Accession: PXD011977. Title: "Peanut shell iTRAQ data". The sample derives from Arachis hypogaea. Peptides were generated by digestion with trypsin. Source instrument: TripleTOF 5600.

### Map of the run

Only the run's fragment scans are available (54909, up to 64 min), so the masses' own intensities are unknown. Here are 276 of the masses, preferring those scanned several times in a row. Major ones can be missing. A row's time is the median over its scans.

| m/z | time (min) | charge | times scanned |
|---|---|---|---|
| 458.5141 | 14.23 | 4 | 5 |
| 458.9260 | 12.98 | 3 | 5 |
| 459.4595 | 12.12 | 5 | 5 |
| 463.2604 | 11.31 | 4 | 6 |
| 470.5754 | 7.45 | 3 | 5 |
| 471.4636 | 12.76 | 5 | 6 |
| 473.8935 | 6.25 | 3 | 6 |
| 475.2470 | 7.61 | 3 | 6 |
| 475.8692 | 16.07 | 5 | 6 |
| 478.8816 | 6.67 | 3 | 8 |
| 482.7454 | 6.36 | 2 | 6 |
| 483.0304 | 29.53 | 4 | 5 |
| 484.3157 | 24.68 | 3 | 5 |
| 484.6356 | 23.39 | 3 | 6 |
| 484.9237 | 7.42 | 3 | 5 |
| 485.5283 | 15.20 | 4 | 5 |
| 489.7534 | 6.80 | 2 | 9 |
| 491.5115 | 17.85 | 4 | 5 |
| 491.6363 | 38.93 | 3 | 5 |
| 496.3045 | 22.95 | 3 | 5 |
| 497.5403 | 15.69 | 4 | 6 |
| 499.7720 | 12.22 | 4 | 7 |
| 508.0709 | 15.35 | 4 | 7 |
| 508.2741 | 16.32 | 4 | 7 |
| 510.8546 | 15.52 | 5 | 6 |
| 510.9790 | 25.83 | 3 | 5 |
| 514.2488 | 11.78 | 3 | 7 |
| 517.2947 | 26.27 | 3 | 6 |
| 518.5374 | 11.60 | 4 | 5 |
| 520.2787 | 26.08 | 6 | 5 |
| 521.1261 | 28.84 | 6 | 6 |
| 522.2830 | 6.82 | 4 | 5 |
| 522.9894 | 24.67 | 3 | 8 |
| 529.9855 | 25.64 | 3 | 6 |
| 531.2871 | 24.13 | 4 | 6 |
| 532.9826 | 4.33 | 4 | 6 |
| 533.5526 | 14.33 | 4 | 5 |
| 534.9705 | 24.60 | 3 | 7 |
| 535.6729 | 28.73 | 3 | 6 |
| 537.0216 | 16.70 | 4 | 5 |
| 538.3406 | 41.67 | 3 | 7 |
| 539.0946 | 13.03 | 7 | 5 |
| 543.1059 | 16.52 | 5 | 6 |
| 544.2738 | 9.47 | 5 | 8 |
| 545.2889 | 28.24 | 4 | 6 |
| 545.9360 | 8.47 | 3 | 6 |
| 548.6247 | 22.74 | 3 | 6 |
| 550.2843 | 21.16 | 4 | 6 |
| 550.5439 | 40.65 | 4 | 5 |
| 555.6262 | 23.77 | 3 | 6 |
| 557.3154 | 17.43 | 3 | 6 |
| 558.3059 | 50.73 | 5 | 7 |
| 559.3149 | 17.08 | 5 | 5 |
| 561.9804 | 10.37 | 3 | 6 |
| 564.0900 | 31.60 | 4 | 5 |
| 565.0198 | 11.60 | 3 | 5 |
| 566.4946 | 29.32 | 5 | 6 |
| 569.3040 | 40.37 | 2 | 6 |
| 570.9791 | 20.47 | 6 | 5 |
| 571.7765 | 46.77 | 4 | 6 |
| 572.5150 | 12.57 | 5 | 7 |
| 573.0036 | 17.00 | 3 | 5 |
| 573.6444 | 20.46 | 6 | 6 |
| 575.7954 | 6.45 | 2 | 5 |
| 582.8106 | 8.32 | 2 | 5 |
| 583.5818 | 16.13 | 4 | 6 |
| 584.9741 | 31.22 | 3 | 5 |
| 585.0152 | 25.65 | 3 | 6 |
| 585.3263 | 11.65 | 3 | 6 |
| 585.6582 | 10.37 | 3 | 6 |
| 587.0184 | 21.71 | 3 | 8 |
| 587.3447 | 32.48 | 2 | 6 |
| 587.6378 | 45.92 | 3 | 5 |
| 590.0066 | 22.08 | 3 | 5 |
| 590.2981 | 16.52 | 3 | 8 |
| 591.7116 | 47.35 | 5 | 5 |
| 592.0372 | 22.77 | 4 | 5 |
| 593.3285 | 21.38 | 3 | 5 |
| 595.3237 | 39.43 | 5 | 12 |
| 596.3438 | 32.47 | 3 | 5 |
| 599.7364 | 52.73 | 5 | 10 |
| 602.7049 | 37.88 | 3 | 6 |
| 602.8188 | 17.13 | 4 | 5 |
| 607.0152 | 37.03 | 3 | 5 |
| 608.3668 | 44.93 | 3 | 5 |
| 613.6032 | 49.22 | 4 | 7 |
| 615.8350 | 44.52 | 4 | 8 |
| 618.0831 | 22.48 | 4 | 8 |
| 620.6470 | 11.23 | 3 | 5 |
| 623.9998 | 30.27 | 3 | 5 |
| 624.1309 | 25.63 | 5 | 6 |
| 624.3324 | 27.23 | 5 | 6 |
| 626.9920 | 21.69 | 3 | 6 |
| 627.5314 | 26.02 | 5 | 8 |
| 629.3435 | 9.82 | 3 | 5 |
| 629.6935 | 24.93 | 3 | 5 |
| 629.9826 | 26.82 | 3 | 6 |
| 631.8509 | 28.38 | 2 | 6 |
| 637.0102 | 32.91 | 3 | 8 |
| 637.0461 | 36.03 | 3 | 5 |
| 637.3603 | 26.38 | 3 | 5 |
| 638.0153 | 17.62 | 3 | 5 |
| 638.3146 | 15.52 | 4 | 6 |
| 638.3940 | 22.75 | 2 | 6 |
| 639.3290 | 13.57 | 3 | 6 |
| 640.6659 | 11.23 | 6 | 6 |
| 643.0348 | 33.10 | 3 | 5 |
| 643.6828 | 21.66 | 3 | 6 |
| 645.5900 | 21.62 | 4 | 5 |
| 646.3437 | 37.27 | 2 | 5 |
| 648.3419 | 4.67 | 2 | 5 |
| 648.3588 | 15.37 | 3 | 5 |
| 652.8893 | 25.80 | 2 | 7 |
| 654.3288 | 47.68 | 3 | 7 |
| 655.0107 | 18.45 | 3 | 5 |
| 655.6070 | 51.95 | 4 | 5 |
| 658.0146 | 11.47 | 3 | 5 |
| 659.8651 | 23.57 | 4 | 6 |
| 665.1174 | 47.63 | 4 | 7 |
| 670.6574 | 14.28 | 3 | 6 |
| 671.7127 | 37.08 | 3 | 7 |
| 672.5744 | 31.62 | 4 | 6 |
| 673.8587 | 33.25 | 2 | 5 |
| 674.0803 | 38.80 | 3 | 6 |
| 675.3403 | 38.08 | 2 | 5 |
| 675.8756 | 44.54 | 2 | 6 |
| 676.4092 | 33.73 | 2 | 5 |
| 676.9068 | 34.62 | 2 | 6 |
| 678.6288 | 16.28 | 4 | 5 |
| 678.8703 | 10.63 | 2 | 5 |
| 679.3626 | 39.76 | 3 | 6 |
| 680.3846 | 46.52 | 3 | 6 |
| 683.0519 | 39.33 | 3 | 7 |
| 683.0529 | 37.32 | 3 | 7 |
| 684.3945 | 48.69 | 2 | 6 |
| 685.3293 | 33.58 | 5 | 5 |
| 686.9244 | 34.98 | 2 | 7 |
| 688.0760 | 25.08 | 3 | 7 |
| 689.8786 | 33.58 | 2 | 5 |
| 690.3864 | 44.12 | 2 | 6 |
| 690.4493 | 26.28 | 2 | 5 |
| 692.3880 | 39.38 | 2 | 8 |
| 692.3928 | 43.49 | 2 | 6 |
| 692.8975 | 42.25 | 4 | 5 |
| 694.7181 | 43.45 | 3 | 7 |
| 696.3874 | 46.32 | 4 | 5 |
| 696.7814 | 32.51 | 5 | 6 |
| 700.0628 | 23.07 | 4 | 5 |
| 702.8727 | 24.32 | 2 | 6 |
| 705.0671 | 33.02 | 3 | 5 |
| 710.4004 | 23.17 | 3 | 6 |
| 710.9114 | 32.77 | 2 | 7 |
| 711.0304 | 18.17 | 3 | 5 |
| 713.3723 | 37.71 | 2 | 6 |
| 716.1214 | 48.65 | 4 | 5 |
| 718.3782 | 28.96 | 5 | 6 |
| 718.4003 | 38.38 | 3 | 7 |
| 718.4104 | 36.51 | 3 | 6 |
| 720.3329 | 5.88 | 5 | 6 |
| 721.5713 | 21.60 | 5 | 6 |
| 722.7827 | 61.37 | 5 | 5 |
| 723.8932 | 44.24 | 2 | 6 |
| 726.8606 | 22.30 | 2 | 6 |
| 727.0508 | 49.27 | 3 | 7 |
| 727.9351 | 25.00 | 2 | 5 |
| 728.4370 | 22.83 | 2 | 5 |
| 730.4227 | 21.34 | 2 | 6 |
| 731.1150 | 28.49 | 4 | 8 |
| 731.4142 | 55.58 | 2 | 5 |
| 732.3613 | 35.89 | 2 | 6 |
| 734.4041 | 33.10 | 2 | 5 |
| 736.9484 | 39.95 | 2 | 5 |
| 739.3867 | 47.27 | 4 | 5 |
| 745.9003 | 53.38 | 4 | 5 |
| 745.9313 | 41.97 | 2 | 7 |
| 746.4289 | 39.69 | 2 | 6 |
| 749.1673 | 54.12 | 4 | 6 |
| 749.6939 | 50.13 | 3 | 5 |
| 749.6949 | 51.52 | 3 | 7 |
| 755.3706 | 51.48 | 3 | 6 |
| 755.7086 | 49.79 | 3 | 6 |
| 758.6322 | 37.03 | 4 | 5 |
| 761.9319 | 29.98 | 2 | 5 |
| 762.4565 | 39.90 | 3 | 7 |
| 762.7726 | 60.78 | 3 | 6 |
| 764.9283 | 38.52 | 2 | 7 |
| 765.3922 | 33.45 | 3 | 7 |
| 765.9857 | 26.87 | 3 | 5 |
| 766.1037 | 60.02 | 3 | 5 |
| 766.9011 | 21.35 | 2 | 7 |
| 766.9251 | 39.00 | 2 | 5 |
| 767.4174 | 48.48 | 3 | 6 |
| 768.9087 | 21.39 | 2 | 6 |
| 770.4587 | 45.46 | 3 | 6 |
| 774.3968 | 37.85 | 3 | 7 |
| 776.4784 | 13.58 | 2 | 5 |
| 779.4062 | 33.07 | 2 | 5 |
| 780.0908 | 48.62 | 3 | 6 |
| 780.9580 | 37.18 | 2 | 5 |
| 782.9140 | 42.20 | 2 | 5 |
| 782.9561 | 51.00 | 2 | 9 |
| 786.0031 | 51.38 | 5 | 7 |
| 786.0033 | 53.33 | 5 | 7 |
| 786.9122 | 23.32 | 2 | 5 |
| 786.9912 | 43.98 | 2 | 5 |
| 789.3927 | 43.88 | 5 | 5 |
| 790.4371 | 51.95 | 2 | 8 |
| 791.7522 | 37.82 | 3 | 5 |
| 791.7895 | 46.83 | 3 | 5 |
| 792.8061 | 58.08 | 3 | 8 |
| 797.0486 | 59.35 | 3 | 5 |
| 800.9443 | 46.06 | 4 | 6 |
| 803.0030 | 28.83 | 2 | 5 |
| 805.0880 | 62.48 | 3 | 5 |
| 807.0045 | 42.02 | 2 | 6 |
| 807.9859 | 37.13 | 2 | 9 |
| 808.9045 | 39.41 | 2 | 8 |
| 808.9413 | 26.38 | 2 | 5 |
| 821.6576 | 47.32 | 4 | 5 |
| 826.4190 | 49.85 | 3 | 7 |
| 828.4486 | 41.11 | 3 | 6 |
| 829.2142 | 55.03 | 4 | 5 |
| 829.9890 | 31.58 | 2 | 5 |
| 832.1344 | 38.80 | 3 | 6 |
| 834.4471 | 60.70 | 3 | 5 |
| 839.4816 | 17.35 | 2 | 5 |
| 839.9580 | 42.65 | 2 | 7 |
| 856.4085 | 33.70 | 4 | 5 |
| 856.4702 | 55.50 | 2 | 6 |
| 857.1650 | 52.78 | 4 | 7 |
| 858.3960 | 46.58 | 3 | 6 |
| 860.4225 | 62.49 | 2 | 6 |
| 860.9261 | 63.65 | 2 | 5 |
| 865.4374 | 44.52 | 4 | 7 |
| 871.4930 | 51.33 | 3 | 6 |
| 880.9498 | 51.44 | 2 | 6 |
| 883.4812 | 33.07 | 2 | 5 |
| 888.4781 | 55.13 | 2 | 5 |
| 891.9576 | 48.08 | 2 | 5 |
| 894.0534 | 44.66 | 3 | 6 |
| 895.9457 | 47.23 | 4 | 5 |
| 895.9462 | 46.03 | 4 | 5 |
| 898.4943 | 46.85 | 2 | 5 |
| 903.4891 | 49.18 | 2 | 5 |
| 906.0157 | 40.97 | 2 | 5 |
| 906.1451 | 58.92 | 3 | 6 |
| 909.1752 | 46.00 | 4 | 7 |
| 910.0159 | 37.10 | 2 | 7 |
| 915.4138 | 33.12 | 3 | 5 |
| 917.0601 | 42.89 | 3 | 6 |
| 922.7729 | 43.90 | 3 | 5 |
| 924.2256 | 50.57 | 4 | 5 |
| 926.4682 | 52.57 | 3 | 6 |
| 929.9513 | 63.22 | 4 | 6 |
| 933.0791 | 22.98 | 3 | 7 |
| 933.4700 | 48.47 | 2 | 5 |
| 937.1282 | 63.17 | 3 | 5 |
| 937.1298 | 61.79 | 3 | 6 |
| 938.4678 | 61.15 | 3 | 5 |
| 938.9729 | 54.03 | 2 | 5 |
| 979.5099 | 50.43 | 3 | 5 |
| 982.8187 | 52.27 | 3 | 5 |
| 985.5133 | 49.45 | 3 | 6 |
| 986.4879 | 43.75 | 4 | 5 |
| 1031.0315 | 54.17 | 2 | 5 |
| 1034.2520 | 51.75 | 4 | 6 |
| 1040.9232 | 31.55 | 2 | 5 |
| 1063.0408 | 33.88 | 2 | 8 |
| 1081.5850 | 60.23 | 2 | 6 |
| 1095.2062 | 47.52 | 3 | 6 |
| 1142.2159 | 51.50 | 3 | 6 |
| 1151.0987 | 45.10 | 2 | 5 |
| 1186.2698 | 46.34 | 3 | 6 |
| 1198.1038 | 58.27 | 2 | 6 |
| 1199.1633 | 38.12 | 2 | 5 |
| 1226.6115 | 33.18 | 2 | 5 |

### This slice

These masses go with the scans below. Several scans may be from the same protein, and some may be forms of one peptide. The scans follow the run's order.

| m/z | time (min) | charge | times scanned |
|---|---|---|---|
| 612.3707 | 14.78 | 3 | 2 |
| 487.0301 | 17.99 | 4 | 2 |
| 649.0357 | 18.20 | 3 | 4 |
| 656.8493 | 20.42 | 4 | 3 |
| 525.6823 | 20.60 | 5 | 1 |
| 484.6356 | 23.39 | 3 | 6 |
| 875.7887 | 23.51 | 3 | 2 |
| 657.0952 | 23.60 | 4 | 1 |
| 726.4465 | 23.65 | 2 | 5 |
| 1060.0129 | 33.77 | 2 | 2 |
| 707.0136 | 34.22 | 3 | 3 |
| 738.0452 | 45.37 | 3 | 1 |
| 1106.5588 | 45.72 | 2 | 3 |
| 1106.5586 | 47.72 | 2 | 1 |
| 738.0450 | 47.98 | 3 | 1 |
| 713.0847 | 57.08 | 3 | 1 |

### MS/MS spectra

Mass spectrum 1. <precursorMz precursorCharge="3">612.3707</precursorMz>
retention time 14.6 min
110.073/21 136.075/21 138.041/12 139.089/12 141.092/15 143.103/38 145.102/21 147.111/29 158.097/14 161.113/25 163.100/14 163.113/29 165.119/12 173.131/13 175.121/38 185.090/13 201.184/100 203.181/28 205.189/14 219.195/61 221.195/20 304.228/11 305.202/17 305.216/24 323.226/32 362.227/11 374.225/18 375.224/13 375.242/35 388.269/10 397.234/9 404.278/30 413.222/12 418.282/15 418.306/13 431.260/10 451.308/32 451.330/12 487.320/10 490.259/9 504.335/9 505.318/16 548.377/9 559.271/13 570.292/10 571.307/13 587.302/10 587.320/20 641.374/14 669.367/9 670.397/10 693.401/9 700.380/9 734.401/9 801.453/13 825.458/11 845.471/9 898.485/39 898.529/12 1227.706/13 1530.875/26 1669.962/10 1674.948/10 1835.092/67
Assignments: y1 175.121 | y3 375.242 | y4 490.259 | y5 587.320 | y7 801.453 | y8 898.485 | b1 404.278 | y1-NH3 158.097 | y5-NH3 570.292 | b2-H2O 487.320 | b9-NH3 1530.875 | tag ion 305.216
Putative peptide: (itraq8)-VTK(itraq8)PTIPDSIR (prob. 0.99)
From: Band 7 domain-containing protein (Ahy_A03g010829, A0A445DNM7)

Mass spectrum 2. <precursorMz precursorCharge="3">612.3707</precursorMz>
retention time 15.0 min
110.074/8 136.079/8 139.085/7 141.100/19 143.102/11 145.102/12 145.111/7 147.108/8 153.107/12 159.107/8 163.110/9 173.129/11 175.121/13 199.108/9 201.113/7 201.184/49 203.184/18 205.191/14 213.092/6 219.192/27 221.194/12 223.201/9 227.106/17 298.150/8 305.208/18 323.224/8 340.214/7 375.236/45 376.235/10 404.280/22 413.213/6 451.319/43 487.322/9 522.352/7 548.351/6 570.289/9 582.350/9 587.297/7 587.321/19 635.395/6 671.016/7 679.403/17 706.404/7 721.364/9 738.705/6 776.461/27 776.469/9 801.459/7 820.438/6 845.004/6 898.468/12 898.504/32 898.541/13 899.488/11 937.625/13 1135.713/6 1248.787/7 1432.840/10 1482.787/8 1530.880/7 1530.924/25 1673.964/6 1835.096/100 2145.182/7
The same precursor as scan 1 and at about the same time. The peaks in common include that scan's b1, y1, y3, y5, y7 and y8.
Assignments: y1 175.121 | y3 375.236 | y5 587.321 | y7 801.459 | y8 898.504 | b1 404.280 | b3 937.625 | b5 1135.713 | y5-NH3 570.289 | b2-H2O 487.322 | b9-NH3 1530.880
Putative peptide: (itraq8)-VTK(itraq8)PTIPDSIR (prob. 0.99)
From: Band 7 domain-containing protein (Ahy_A03g010829, A0A445DNM7)

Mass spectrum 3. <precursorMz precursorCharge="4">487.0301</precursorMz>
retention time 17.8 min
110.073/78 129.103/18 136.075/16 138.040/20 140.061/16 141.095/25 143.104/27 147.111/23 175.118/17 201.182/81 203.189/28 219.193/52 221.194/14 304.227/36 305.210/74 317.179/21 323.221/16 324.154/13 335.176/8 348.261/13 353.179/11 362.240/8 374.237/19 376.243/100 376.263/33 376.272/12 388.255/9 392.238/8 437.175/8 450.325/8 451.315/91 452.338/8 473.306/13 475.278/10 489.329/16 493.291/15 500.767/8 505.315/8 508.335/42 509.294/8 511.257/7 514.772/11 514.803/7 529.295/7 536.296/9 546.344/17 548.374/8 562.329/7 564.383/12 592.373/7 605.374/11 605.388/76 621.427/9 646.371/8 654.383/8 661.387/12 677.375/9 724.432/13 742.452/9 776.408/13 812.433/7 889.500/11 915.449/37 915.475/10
Assignments: y1 451.315 | y2 508.335 | y3 605.388 | y4 742.452 | b1 376.243 | b2 489.329 | b3 546.344 | y4-H2O 724.432 | immonium H 110.073 | tag ion 305.210
Putative peptide: (itraq8)-AIGTEIQWHPGK(itraq8) (prob. 0.99)
From: Nucleosome assembly protein (Ahy_A01g001634, A0A445EPA3)

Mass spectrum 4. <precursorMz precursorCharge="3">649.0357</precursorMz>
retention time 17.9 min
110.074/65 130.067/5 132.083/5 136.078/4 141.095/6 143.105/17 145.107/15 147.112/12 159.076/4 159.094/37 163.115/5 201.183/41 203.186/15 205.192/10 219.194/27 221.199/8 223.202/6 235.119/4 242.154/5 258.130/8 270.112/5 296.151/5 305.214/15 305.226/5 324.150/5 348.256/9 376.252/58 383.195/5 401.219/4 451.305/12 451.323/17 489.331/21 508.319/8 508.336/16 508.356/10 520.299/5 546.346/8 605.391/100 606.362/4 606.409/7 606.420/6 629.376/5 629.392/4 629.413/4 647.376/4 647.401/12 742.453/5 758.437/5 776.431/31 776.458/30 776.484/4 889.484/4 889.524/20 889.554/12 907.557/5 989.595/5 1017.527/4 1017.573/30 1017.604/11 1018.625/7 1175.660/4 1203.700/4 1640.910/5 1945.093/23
The same neutral mass as scan 3, at another charge and at about the same time. Shared peaks include scan 3's b1, b2, b3, y1, y2, y3 and y4.
Assignments: y1 451.323 | y2 508.336 | y3 605.391 | y4 742.453 | b1 376.252 | b2 489.331 | b3 546.346 | b4 647.401 | b5 776.458 | b6 889.524 | b7 1017.573 | y11-H2O^2 776.431 | b4-H2O 629.392 | b5-H2O 758.437 | a1 348.256 | a7 989.595 | internal GT 159.076 | internal HP 235.119 | immonium H 110.074 | immonium W 159.094 | tag ion 305.214
Putative peptide: (itraq8)-AIGTEIQWHPGK(itraq8) (prob. 0.99)
From: Nucleosome assembly protein (Ahy_A01g001634, A0A445EPA3)

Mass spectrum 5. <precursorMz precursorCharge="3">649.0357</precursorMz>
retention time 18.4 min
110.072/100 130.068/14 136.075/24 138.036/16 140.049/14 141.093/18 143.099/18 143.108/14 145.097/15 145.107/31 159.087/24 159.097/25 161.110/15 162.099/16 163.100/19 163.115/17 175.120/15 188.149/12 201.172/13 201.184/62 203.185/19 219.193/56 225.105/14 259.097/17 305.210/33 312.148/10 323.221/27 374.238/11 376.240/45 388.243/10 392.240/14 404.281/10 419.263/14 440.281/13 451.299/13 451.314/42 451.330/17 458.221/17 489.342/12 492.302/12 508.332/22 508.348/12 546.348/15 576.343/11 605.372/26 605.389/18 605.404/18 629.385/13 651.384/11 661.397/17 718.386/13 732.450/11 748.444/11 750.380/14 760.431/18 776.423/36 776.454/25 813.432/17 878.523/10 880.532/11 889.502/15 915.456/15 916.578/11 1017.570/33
The same precursor as scan 4. The peaks in common include scan 4's b2, b3, b5, b7, y1, y2 and y3.
Assignments: y1 451.314 | y2 508.332 | y3 605.389 | b1 376.240 | b2 489.342 | b3 546.348 | b5 776.454 | b7 1017.570 | y11-H2O^2 776.423 | b4-H2O 629.385 | a5 748.444 | immonium H 110.072 | immonium W 159.087 | tag ion 305.210
Putative peptide: (itraq8)-AIGTEIQWHPGK(itraq8) (prob. 0.99)
From: Nucleosome assembly protein (Ahy_A01g001634, A0A445EPA3)

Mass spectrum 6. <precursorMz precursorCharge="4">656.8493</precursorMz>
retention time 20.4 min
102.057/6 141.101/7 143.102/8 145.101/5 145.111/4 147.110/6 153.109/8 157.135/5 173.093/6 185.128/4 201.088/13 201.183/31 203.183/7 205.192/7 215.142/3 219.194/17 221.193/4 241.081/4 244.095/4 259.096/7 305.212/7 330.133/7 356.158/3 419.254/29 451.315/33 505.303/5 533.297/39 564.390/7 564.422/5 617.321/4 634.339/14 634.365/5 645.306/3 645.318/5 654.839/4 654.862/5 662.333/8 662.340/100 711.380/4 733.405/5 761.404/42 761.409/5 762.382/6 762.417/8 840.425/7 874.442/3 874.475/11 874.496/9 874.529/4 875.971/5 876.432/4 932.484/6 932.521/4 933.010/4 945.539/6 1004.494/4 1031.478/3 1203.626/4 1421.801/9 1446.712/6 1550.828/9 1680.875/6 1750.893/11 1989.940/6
Assignments: y1 451.315 | y9^2 654.862 | y10 1421.801 | y11 1550.828 | y12^2 840.425 | y13 1750.893 | y13^2 875.971 | y14^2 932.484 | b1 419.254 | b2 533.297 | b3 662.340 | b4 761.409 | b5 874.496 | b6 945.539 | b8 1203.626 | b15 1989.940 | b3-NH3 645.318 | a2 505.303 | a3 634.339 | internal LA-CO 157.135 | internal AE-CO 173.093 | internal LA 185.128 | internal AE 201.088 | tag ion 305.212
Putative peptide: (itraq8)-NNEVLAEEISERDEGALK(itraq8) (prob. 0.99)
From: Nucleosome assembly protein (Ahy_A01g001634, A0A445EPA3)

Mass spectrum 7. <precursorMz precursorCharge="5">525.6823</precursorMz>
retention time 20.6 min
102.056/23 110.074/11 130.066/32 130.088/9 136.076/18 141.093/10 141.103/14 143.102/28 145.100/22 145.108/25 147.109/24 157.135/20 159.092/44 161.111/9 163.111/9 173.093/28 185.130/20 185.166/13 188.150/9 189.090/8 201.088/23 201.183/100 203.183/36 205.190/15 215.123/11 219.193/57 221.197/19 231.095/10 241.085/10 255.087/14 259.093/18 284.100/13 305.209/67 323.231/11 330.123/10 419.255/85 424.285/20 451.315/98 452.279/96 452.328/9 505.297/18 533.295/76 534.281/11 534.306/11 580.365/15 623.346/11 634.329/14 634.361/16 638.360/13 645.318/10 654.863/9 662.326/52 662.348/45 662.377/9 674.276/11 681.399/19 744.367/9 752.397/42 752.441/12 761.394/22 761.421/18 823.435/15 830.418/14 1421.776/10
Same neutral mass as scan 6, at another charge and at about the same time. The peaks in common include scan 6's b1, b2, b3, b4, y1, y9^2 and y10.
Assignments: y1 451.315 | y9^2 654.863 | y10 1421.776 | b1 419.255 | b2 533.295 | b3 662.348 | b4 761.421 | b3-NH3 645.318 | a2 505.297 | immonium E 102.056
Putative peptide: (itraq8)-NNEVLAEEISERDEGALK(itraq8) (prob. 0.90)
From: Nucleosome assembly protein (Ahy_A01g001634, A0A445EPA3)

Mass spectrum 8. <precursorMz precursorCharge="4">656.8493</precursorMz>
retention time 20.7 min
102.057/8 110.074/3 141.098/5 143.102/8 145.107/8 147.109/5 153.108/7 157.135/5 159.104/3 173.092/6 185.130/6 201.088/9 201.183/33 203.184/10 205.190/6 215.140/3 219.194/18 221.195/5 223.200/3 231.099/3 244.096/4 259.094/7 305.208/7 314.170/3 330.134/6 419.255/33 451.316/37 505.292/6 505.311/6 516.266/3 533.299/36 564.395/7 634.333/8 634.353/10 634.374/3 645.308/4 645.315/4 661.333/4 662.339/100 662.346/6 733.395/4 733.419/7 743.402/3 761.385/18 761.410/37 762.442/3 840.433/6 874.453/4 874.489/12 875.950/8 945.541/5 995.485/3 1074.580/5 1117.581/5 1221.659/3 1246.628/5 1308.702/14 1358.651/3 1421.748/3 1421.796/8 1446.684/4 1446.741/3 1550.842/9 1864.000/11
The same precursor as scan 6 and at about the same time. Shared peaks include that scan's b3, b4, b5, b6, y1, y10, y11 and y12^2.
Assignments: y1 451.316 | y2 564.395 | y8 1221.659 | y9 1308.702 | y10 1421.796 | y11 1550.842 | y12^2 840.433 | y13^2 875.950 | y14 1864.000 | b1 419.255 | b2 533.299 | b3 662.339 | b4 761.410 | b5 874.489 | b6 945.541 | b7 1074.580 | b15^2 995.485 | b2-NH3 516.266 | b3-NH3 645.315 | b4-H2O 743.402 | a2 505.311 | a3 634.353 | internal AE-CO 173.092 | internal AE 201.088 | internal EE-CO 231.099 | internal EE 259.094 | internal LAE 314.170
Putative peptide: (itraq8)-NNEVLAEEISERDEGALK(itraq8) (prob. 0.99)
From: Nucleosome assembly protein (Ahy_A01g001634, A0A445EPA3)

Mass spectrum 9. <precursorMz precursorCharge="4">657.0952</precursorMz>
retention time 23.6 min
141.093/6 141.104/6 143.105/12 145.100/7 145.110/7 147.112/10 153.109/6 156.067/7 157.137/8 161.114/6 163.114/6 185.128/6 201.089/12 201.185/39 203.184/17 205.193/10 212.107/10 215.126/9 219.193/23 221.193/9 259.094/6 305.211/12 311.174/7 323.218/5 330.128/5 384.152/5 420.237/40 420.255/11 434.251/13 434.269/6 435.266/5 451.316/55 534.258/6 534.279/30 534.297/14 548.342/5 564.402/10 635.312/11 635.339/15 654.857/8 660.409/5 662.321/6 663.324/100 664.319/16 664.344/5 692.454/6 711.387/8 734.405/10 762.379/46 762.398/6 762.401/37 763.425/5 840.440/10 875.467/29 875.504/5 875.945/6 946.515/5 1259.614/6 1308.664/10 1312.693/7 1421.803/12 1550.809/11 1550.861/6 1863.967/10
Compared with scan 7, this peptide measures about 0.98 Da heavier. Shared peaks include scan 7's y1, y9^2 and y10. Moved by the same mass: that scan's b1 to 420.237, b2 to 534.279, b3 to 663.324, b4 to 762.398.
Assignments: y1 451.316 | y2 564.402 | y4 692.454 | y9^2 654.857 | y10 1421.803 | y10^2 711.387 | y11 1550.809 | y12^2 840.440 | y13^2 875.945 | y14 1863.967 | b1 420.237 | b2 534.279 | b3 663.324 | b4 762.398 | b5 875.467 | b6 946.515 | a3 635.339 | internal LA 185.128 | internal AEE 330.128 | tag ion 305.211
Putative peptide: (itraq8)-N(deam)NEVLAEEISERDEGALK(itraq8) (prob. 0.95)
From: Nucleosome assembly protein (Ahy_A01g001634, A0A445EPA3)

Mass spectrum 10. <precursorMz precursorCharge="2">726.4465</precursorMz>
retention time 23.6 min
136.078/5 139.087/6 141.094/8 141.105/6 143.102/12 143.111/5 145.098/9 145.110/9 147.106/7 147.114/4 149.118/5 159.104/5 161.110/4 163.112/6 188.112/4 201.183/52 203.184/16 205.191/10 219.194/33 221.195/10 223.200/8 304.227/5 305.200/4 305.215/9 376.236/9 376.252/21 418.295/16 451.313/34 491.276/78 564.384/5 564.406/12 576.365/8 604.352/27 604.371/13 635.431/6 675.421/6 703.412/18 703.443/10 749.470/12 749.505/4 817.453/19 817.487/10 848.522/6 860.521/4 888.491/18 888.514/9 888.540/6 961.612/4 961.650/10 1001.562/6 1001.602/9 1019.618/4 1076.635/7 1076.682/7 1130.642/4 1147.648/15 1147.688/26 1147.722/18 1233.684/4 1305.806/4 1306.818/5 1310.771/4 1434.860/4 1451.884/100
Assignments: y1 451.313 | y2 564.406 | y3 635.431 | y4 749.470 | y6 961.650 | y7 1076.682 | b1 376.252 | b2 491.276 | b3 604.352 | b4 703.443 | b5 817.487 | b6 888.514 | b7 1001.602 | a3 576.365 | a6 860.521 | tag ion 305.215
Putative peptide: (itraq8)-ADLVNALK(itraq8) (prob. 0.95)
From: Nucleosome assembly protein (Ahy_A01g001634, A0A445EPA3)

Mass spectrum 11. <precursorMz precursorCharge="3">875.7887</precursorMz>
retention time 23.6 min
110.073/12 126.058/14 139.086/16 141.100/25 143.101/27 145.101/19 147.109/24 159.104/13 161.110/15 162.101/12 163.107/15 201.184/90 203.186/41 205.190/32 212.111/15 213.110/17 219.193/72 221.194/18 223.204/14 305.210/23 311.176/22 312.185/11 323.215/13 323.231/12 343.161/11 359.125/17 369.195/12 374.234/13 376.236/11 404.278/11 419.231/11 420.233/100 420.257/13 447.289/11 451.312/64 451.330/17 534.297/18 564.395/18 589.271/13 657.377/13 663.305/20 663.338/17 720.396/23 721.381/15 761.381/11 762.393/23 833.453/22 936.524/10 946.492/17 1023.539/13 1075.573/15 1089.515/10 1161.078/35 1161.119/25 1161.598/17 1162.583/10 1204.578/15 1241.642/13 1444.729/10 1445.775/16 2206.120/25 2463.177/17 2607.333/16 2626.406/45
Same neutral mass as scan 9, in a different charge state and at about the same time. Shared peaks include that scan's b1, b3, b4, y1 and y2.
Assignments: y1 451.312 | y2 564.395 | y6 936.524 | y17 2206.120 | b1 420.233 | b3 663.338 | b4 762.393 | b6 946.492 | b7 1075.573 | b8 1204.578 | tag ion 305.210
Putative peptide: (itraq8)-N(deam)NEVLAEEISERDEGALK(itraq8) (prob. 0.85)
From: Nucleosome assembly protein (Ahy_A01g001634, A0A445EPA3)

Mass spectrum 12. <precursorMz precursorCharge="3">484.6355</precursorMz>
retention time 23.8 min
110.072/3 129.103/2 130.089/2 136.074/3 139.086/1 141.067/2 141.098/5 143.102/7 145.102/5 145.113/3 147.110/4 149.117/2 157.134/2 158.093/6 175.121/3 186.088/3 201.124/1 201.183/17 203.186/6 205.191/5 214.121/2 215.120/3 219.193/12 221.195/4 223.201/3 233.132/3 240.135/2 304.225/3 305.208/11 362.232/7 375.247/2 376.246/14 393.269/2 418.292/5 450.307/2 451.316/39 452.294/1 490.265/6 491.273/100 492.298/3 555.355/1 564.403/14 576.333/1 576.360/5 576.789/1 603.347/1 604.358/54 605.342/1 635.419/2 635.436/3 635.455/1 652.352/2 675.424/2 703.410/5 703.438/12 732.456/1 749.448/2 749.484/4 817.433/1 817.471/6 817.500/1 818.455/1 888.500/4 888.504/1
Same neutral mass as scan 10, at another charge and at about the same time. Recurring here: scan 10's b3, b4, b5, b6, y1, y2, y3 and y4.
Assignments: y1 451.316 | y2 564.403 | y3 635.436 | y4 749.484 | y4^2 375.247 | b1 376.246 | b2 491.273 | b3 604.358 | b4 703.438 | b5 817.471 | b6 888.504 | y4-NH3 732.456 | a3 576.360 | internal NA-CO 158.093 | internal NA 186.088
Putative peptide: (itraq8)-ADLVNALK(itraq8) (prob. 0.99)
From: Nucleosome assembly protein (Ahy_A01g001634, A0A445EPA3)

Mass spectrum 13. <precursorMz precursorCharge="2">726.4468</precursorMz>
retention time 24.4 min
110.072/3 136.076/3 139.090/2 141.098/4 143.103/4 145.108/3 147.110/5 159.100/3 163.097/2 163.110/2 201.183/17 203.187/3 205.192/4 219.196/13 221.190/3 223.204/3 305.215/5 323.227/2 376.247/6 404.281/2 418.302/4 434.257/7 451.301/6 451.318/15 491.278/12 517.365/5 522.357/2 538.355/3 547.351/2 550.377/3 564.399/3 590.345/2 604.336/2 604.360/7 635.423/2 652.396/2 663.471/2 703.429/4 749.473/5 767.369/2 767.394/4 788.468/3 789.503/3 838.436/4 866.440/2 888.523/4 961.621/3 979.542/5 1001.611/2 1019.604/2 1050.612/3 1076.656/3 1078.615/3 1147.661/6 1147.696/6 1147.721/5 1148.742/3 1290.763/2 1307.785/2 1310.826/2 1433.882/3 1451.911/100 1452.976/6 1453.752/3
The same precursor as scan 10. Shared peaks include scan 10's b2, b3, b4, b6, b7, y1, y2 and y4.
Assignments: y1 451.318 | y2 564.399 | y4 749.473 | y6 961.621 | y7 1076.656 | b1 376.247 | b2 491.278 | b3 604.360 | b4 703.429 | b6 888.523 | b7 1001.611 | precursor 1451.911
Putative peptide: (itraq8)-ADLVNALK(itraq8) (prob. 0.98)
From: Nucleosome assembly protein (Ahy_A01g001634, A0A445EPA3)

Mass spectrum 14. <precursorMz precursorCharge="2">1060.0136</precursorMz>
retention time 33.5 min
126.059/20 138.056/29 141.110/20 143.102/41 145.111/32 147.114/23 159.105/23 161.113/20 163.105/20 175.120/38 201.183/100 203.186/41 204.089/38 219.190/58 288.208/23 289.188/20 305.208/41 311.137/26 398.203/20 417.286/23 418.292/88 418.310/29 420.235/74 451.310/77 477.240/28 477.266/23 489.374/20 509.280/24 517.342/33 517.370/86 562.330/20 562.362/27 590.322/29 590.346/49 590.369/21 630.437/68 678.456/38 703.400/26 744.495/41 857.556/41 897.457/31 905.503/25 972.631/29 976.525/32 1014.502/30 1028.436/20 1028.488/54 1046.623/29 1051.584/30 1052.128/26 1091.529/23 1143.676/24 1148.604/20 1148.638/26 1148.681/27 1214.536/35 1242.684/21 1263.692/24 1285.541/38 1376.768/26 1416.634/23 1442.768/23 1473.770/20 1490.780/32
Assignments: y1 175.120 | y2 288.208 | y9 897.457 | y10 1028.488 | y12 1214.536 | y14 1416.634 | b1 420.235 | b2 477.266 | b3 590.346 | b6 905.503 | b7 976.525
Putative peptide: (itraq8)-N(deam)GILMAADMGGSYGSTLR (prob. 0.99)
From: Proteasome subunit beta (Ahy_A05g025710, A0A445D987)

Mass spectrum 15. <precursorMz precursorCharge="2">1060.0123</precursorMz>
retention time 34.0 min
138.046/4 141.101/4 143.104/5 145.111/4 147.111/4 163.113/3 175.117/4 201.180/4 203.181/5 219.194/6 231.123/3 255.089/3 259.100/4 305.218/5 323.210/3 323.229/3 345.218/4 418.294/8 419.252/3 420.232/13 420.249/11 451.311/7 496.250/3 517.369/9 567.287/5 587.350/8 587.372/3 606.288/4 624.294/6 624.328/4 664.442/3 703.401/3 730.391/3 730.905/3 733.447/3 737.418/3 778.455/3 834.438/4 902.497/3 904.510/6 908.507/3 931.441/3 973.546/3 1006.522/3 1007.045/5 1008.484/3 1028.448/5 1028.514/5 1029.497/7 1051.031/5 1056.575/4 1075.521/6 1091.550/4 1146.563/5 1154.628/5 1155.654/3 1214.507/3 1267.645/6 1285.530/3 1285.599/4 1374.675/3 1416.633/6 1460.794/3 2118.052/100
Assignments: y1 175.117 | y12 1214.507 | y13 1285.599 | y14 1416.633 | b1 420.232 | b8 1091.550 | precursor-H2O^2 1051.031
Putative peptide: (itraq8)-N(deam)GILMAADMGGSYGSTLR (prob. 0.25)
From: Proteasome subunit beta (Ahy_A05g025710, A0A445D987), if the peptide is right

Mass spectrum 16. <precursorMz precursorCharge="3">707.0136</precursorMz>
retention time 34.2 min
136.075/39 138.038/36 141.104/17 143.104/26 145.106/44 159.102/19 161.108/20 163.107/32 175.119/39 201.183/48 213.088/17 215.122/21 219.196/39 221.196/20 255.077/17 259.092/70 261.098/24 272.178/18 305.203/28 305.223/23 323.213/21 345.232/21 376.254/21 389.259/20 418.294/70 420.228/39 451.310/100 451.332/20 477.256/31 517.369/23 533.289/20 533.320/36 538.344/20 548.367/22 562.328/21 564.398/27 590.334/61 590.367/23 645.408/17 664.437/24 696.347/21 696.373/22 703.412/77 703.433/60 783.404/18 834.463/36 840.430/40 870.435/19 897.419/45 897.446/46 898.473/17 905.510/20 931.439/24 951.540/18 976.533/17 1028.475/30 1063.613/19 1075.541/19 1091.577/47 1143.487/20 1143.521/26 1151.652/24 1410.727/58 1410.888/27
The same neutral mass as scan 14, at another charge. The peaks in common include that scan's b2, b3, b6, b7, y1, y9 and y10.
Assignments: y1 175.119 | y6 696.373 | y7 783.404 | y8 840.430 | y9 897.446 | y10 1028.475 | y11 1143.521 | b2 477.256 | b3 590.334 | b4 703.433 | b5 834.463 | b6 905.510 | b7 976.533 | b8 1091.577 | immonium Y 136.075
Putative peptide: (itraq8)-N(deam)GILMAADMGGSYGSTLR (prob. 0.98)
From: Proteasome subunit beta (Ahy_A05g025710, A0A445D987)

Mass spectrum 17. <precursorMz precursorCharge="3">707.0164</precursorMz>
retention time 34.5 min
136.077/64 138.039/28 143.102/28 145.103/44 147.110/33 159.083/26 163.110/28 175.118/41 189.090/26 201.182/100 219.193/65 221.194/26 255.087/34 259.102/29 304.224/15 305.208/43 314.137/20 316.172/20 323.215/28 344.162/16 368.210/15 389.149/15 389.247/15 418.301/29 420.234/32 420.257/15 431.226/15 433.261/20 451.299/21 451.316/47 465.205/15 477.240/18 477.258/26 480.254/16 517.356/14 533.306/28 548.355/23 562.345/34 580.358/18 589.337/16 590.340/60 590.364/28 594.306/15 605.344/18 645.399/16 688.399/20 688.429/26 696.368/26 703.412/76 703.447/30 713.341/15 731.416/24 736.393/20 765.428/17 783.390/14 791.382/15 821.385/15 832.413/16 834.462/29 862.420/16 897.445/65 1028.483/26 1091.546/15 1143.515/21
Same precursor as scan 16 and at about the same time. The peaks in common include scan 16's b3, b5, y1, y6, y7, y9, y10 and y11.
Assignments: y1 175.118 | y3 389.247 | y5 533.306 | y6 696.368 | y7 783.390 | y9 897.445 | y10 1028.483 | y11 1143.515 | b1 420.234 | b2 477.258 | b3 590.340 | b4 703.412 | b5 834.462 | b8 1091.546 | a3 562.345 | internal MAAD 389.149 | immonium Y 136.077 | tag ion 305.208
Putative peptide: (itraq8)-N(deam)GILMAADMGGSYGSTLR (prob. 0.99)
From: Proteasome subunit beta (Ahy_A05g025710, A0A445D987)

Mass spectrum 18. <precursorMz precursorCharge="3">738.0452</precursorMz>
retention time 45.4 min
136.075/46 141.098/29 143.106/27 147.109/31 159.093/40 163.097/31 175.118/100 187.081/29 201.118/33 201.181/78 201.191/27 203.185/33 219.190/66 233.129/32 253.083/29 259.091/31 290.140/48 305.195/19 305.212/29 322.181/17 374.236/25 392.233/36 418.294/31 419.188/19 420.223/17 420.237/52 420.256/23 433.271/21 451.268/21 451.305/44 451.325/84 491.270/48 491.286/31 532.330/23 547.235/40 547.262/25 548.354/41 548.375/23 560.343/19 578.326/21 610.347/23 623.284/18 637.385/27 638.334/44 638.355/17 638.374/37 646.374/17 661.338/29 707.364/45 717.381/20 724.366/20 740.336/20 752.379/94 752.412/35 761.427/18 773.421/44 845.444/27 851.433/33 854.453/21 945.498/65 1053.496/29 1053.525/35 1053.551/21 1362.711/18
Assignments: y1 175.118 | y3 419.188 | y6 773.421 | y8 945.498 | b1 420.237 | b2 491.270 | b3 638.355 | b4 752.379 | b7 1053.525 | a3 610.347 | tag ion 305.212
Putative peptide: (itraq8)-DAFNVSDLTTALIQEN(deam)R (prob. 0.98)
From: Nucleosome assembly protein (Ahy_A01g001634, A0A445EPA3)

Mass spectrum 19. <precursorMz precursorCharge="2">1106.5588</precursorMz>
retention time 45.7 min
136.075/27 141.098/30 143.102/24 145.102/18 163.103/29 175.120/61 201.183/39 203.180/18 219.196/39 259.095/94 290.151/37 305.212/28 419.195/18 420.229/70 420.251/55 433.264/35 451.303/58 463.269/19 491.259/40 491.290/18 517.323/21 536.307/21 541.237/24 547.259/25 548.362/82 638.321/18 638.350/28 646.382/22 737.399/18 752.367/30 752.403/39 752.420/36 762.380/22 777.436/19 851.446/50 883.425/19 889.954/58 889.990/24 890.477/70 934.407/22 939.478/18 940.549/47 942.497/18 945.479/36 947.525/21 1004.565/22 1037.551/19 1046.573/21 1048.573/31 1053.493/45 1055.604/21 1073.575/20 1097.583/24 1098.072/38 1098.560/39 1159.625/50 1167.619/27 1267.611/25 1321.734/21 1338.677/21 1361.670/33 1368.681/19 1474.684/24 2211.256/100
The same neutral mass as scan 18, in a different charge state and at about the same time. Recurring here: scan 18's b3, y1 and y3.
Assignments: y1 175.120 | y2 290.151 | y3 419.195 | y10 1159.625 | y12 1361.670 | b3 638.350 | b5 851.446 | b10 1368.681 | precursor-H2O^2 1097.583 | precursor-NH3^2 1098.072 | tag ion 305.212
Putative peptide: (itraq8)-DAFNVSDLTTALIQEN(deam)R (prob. 0.65)
From: Nucleosome assembly protein (Ahy_A01g001634, A0A445EPA3), if the peptide is right

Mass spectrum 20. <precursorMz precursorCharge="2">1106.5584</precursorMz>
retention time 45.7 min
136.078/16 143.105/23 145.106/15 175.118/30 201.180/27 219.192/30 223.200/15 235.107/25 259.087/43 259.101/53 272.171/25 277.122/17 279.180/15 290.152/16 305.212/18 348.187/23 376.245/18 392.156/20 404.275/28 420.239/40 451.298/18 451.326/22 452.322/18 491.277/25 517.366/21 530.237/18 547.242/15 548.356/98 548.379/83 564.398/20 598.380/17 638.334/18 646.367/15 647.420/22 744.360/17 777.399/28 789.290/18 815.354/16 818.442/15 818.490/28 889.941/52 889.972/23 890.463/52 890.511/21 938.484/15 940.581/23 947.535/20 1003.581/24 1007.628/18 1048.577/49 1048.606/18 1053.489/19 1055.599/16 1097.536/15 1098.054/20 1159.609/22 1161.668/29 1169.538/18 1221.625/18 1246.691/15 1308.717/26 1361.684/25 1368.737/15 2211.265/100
Same neutral mass as scan 18, in a different charge state and at about the same time. Recurring here: that scan's b1, b2 and y1.
Assignments: y1 175.118 | y4 547.242 | y10 1159.609 | y12 1361.684 | b1 420.239 | b2 491.277 | b3 638.334 | b6 938.484 | b7 1053.489 | precursor-NH3^2 1098.054 | tag ion 305.212
Putative peptide: (itraq8)-DAFNVSDLTTALIQEN(deam)R (prob. 0.50) / (itraq8)-DAFNVSDLTTALIQ(deam)ENR (prob. 0.25)
Too few site-determining ions to place the modification firmly.
From: Nucleosome assembly protein (Ahy_A01g001634, A0A445EPA3), if the peptide is right

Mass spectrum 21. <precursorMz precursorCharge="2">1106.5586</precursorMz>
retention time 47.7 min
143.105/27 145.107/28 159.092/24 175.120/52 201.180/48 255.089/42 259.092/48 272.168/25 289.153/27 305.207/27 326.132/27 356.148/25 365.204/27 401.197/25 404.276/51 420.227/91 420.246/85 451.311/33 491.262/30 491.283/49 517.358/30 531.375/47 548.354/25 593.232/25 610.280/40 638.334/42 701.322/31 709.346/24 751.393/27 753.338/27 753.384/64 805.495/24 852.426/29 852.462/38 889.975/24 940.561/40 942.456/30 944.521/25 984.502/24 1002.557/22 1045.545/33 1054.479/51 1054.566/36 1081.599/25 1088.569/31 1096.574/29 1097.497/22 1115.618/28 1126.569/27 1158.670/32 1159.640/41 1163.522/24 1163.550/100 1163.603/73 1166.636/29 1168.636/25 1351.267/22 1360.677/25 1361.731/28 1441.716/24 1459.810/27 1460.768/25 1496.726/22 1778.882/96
Assignments: y1 175.120 | y8 944.521 | y9 1045.545 | y10 1158.670 | y13 1459.810 | b1 420.246 | b2 491.283 | b3 638.334 | b4 753.384 | b5 852.426 | b7 1054.479
Putative peptide: (itraq8)-DAFN(deam)VSDLTTALIQENR (prob. 0.70) / (itraq8)-DAFNVSDLTTALIQEN(deam)R (prob. 0.20)
Too few site-determining ions to place the modification firmly.
From: Nucleosome assembly protein (Ahy_A01g001634, A0A445EPA3)

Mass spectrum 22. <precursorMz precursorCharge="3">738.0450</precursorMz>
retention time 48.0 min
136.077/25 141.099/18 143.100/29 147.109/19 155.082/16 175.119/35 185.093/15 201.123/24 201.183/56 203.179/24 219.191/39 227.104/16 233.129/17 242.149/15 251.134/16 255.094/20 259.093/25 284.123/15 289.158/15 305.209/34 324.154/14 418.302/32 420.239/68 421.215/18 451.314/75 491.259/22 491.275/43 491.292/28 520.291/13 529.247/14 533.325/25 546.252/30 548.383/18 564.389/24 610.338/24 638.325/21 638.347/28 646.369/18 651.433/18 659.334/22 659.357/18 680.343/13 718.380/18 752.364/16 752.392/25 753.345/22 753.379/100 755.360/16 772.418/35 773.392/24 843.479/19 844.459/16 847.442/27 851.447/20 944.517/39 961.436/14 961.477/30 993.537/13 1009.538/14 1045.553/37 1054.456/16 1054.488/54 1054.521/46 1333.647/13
The same precursor as scan 18, but 3 min later. A modification may sit on another residue here, which would move the fragments between the two sites. Shared peaks include that scan's b1, b2, b3 and y1.
Assignments: y1 175.119 | y2 289.158 | y5 659.357 | y6 772.418 | y7 843.479 | y8 944.517 | y9 1045.553 | b1 420.239 | b2 491.275 | b3 638.347 | b4 753.379 | b7 1054.488
Putative peptide: (itraq8)-DAFN(deam)VSDLTTALIQENR (prob. 0.80) / (itraq8)-DAFNVSDLTTALIQENR isolated at M+1 (prob. 0.10)
Deamidation and a 13C precursor both add about 1 Da.
From: Nucleosome assembly protein (Ahy_A01g001634, A0A445EPA3)

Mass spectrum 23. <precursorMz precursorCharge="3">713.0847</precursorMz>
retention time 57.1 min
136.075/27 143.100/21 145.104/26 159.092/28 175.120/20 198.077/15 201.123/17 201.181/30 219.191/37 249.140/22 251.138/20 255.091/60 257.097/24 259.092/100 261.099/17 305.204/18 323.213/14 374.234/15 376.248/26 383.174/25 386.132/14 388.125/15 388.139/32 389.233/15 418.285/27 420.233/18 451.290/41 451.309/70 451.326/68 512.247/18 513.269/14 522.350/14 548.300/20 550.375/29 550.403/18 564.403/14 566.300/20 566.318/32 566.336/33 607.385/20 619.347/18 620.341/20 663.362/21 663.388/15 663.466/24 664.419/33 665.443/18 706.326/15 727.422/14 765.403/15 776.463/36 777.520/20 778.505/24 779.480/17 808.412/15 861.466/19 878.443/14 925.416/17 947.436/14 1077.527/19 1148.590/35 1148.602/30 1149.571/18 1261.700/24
Assignments: y1 451.326 | y4 664.419 | y5 777.520 | b2 566.318 | b3 663.388 | b4 776.463 | b7 1148.602 | b8 1261.700 | y8-NH3^2 522.350 | immonium W 159.092
Putative peptide: (itraq8)-FNPLWN(deam)ALVLGGVK(itraq8) (prob. 0.35)
From: Proteasome subunit beta (Ahy_A05g025710, A0A445D987), if the peptide is right

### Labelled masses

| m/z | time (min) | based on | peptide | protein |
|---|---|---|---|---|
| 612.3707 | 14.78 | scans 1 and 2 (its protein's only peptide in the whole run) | (itraq8)-VTK(itraq8)PTIPDSIR | Band 7 domain-containing protein (A0A445DNM7) (rests on one peptide) |
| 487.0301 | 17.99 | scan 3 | (itraq8)-AIGTEIQWHPGK(itraq8) | Nucleosome assembly protein (A0A445EPA3) |
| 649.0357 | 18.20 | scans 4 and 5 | (itraq8)-AIGTEIQWHPGK(itraq8) | Nucleosome assembly protein (A0A445EPA3) |
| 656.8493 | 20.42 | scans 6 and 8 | (itraq8)-NNEVLAEEISERDEGALK(itraq8) | Nucleosome assembly protein (A0A445EPA3) |
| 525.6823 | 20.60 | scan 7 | (itraq8)-NNEVLAEEISERDEGALK(itraq8) | Nucleosome assembly protein (A0A445EPA3) |
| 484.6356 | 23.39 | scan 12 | (itraq8)-ADLVNALK(itraq8) | Nucleosome assembly protein (A0A445EPA3) |
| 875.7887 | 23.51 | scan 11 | (itraq8)-N(deam)NEVLAEEISERDEGALK(itraq8) | Nucleosome assembly protein (A0A445EPA3) |
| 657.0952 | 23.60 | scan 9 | (itraq8)-N(deam)NEVLAEEISERDEGALK(itraq8) | Nucleosome assembly protein (A0A445EPA3) |
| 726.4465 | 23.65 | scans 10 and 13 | (itraq8)-ADLVNALK(itraq8) | Nucleosome assembly protein (A0A445EPA3) |
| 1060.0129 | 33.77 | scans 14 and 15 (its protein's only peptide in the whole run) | (itraq8)-N(deam)GILMAADMGGSYGSTLR | Proteasome subunit beta (A0A445D987) (rests on one peptide) |
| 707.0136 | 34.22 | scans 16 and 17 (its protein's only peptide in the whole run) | (itraq8)-N(deam)GILMAADMGGSYGSTLR | Proteasome subunit beta (A0A445D987) (rests on one peptide) |
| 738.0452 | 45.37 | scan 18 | (itraq8)-DAFNVSDLTTALIQEN(deam)R | Nucleosome assembly protein (A0A445EPA3) |
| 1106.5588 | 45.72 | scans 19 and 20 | (itraq8)-DAFNVSDLTTALIQEN(deam)R (uncertain) | Nucleosome assembly protein (A0A445EPA3), if the peptide is right |
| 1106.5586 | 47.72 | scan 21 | (itraq8)-DAFN(deam)VSDLTTALIQENR (site uncertain) | Nucleosome assembly protein (A0A445EPA3) |
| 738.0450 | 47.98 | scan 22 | (itraq8)-DAFN(deam)VSDLTTALIQENR (uncertain) | Nucleosome assembly protein (A0A445EPA3) |
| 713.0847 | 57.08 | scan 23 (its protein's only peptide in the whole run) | (itraq8)-FNPLWN(deam)ALVLGGVK(itraq8) (only a guess) | Proteasome subunit beta (A0A445D987), if the peptide is right (rests on one peptide) |

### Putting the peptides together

- Scans 3, 4, 5, 6, 7, 8, 9, 10, 11, 12, 13, 18, 21 and 22: 4 peptides of Nucleosome assembly protein (Ahy_A01g001634, A0A445EPA3). These scans cover residues 6-30, 133-150 and 200-211 of its 357 residues. Scans 19 and 20 may belong here too.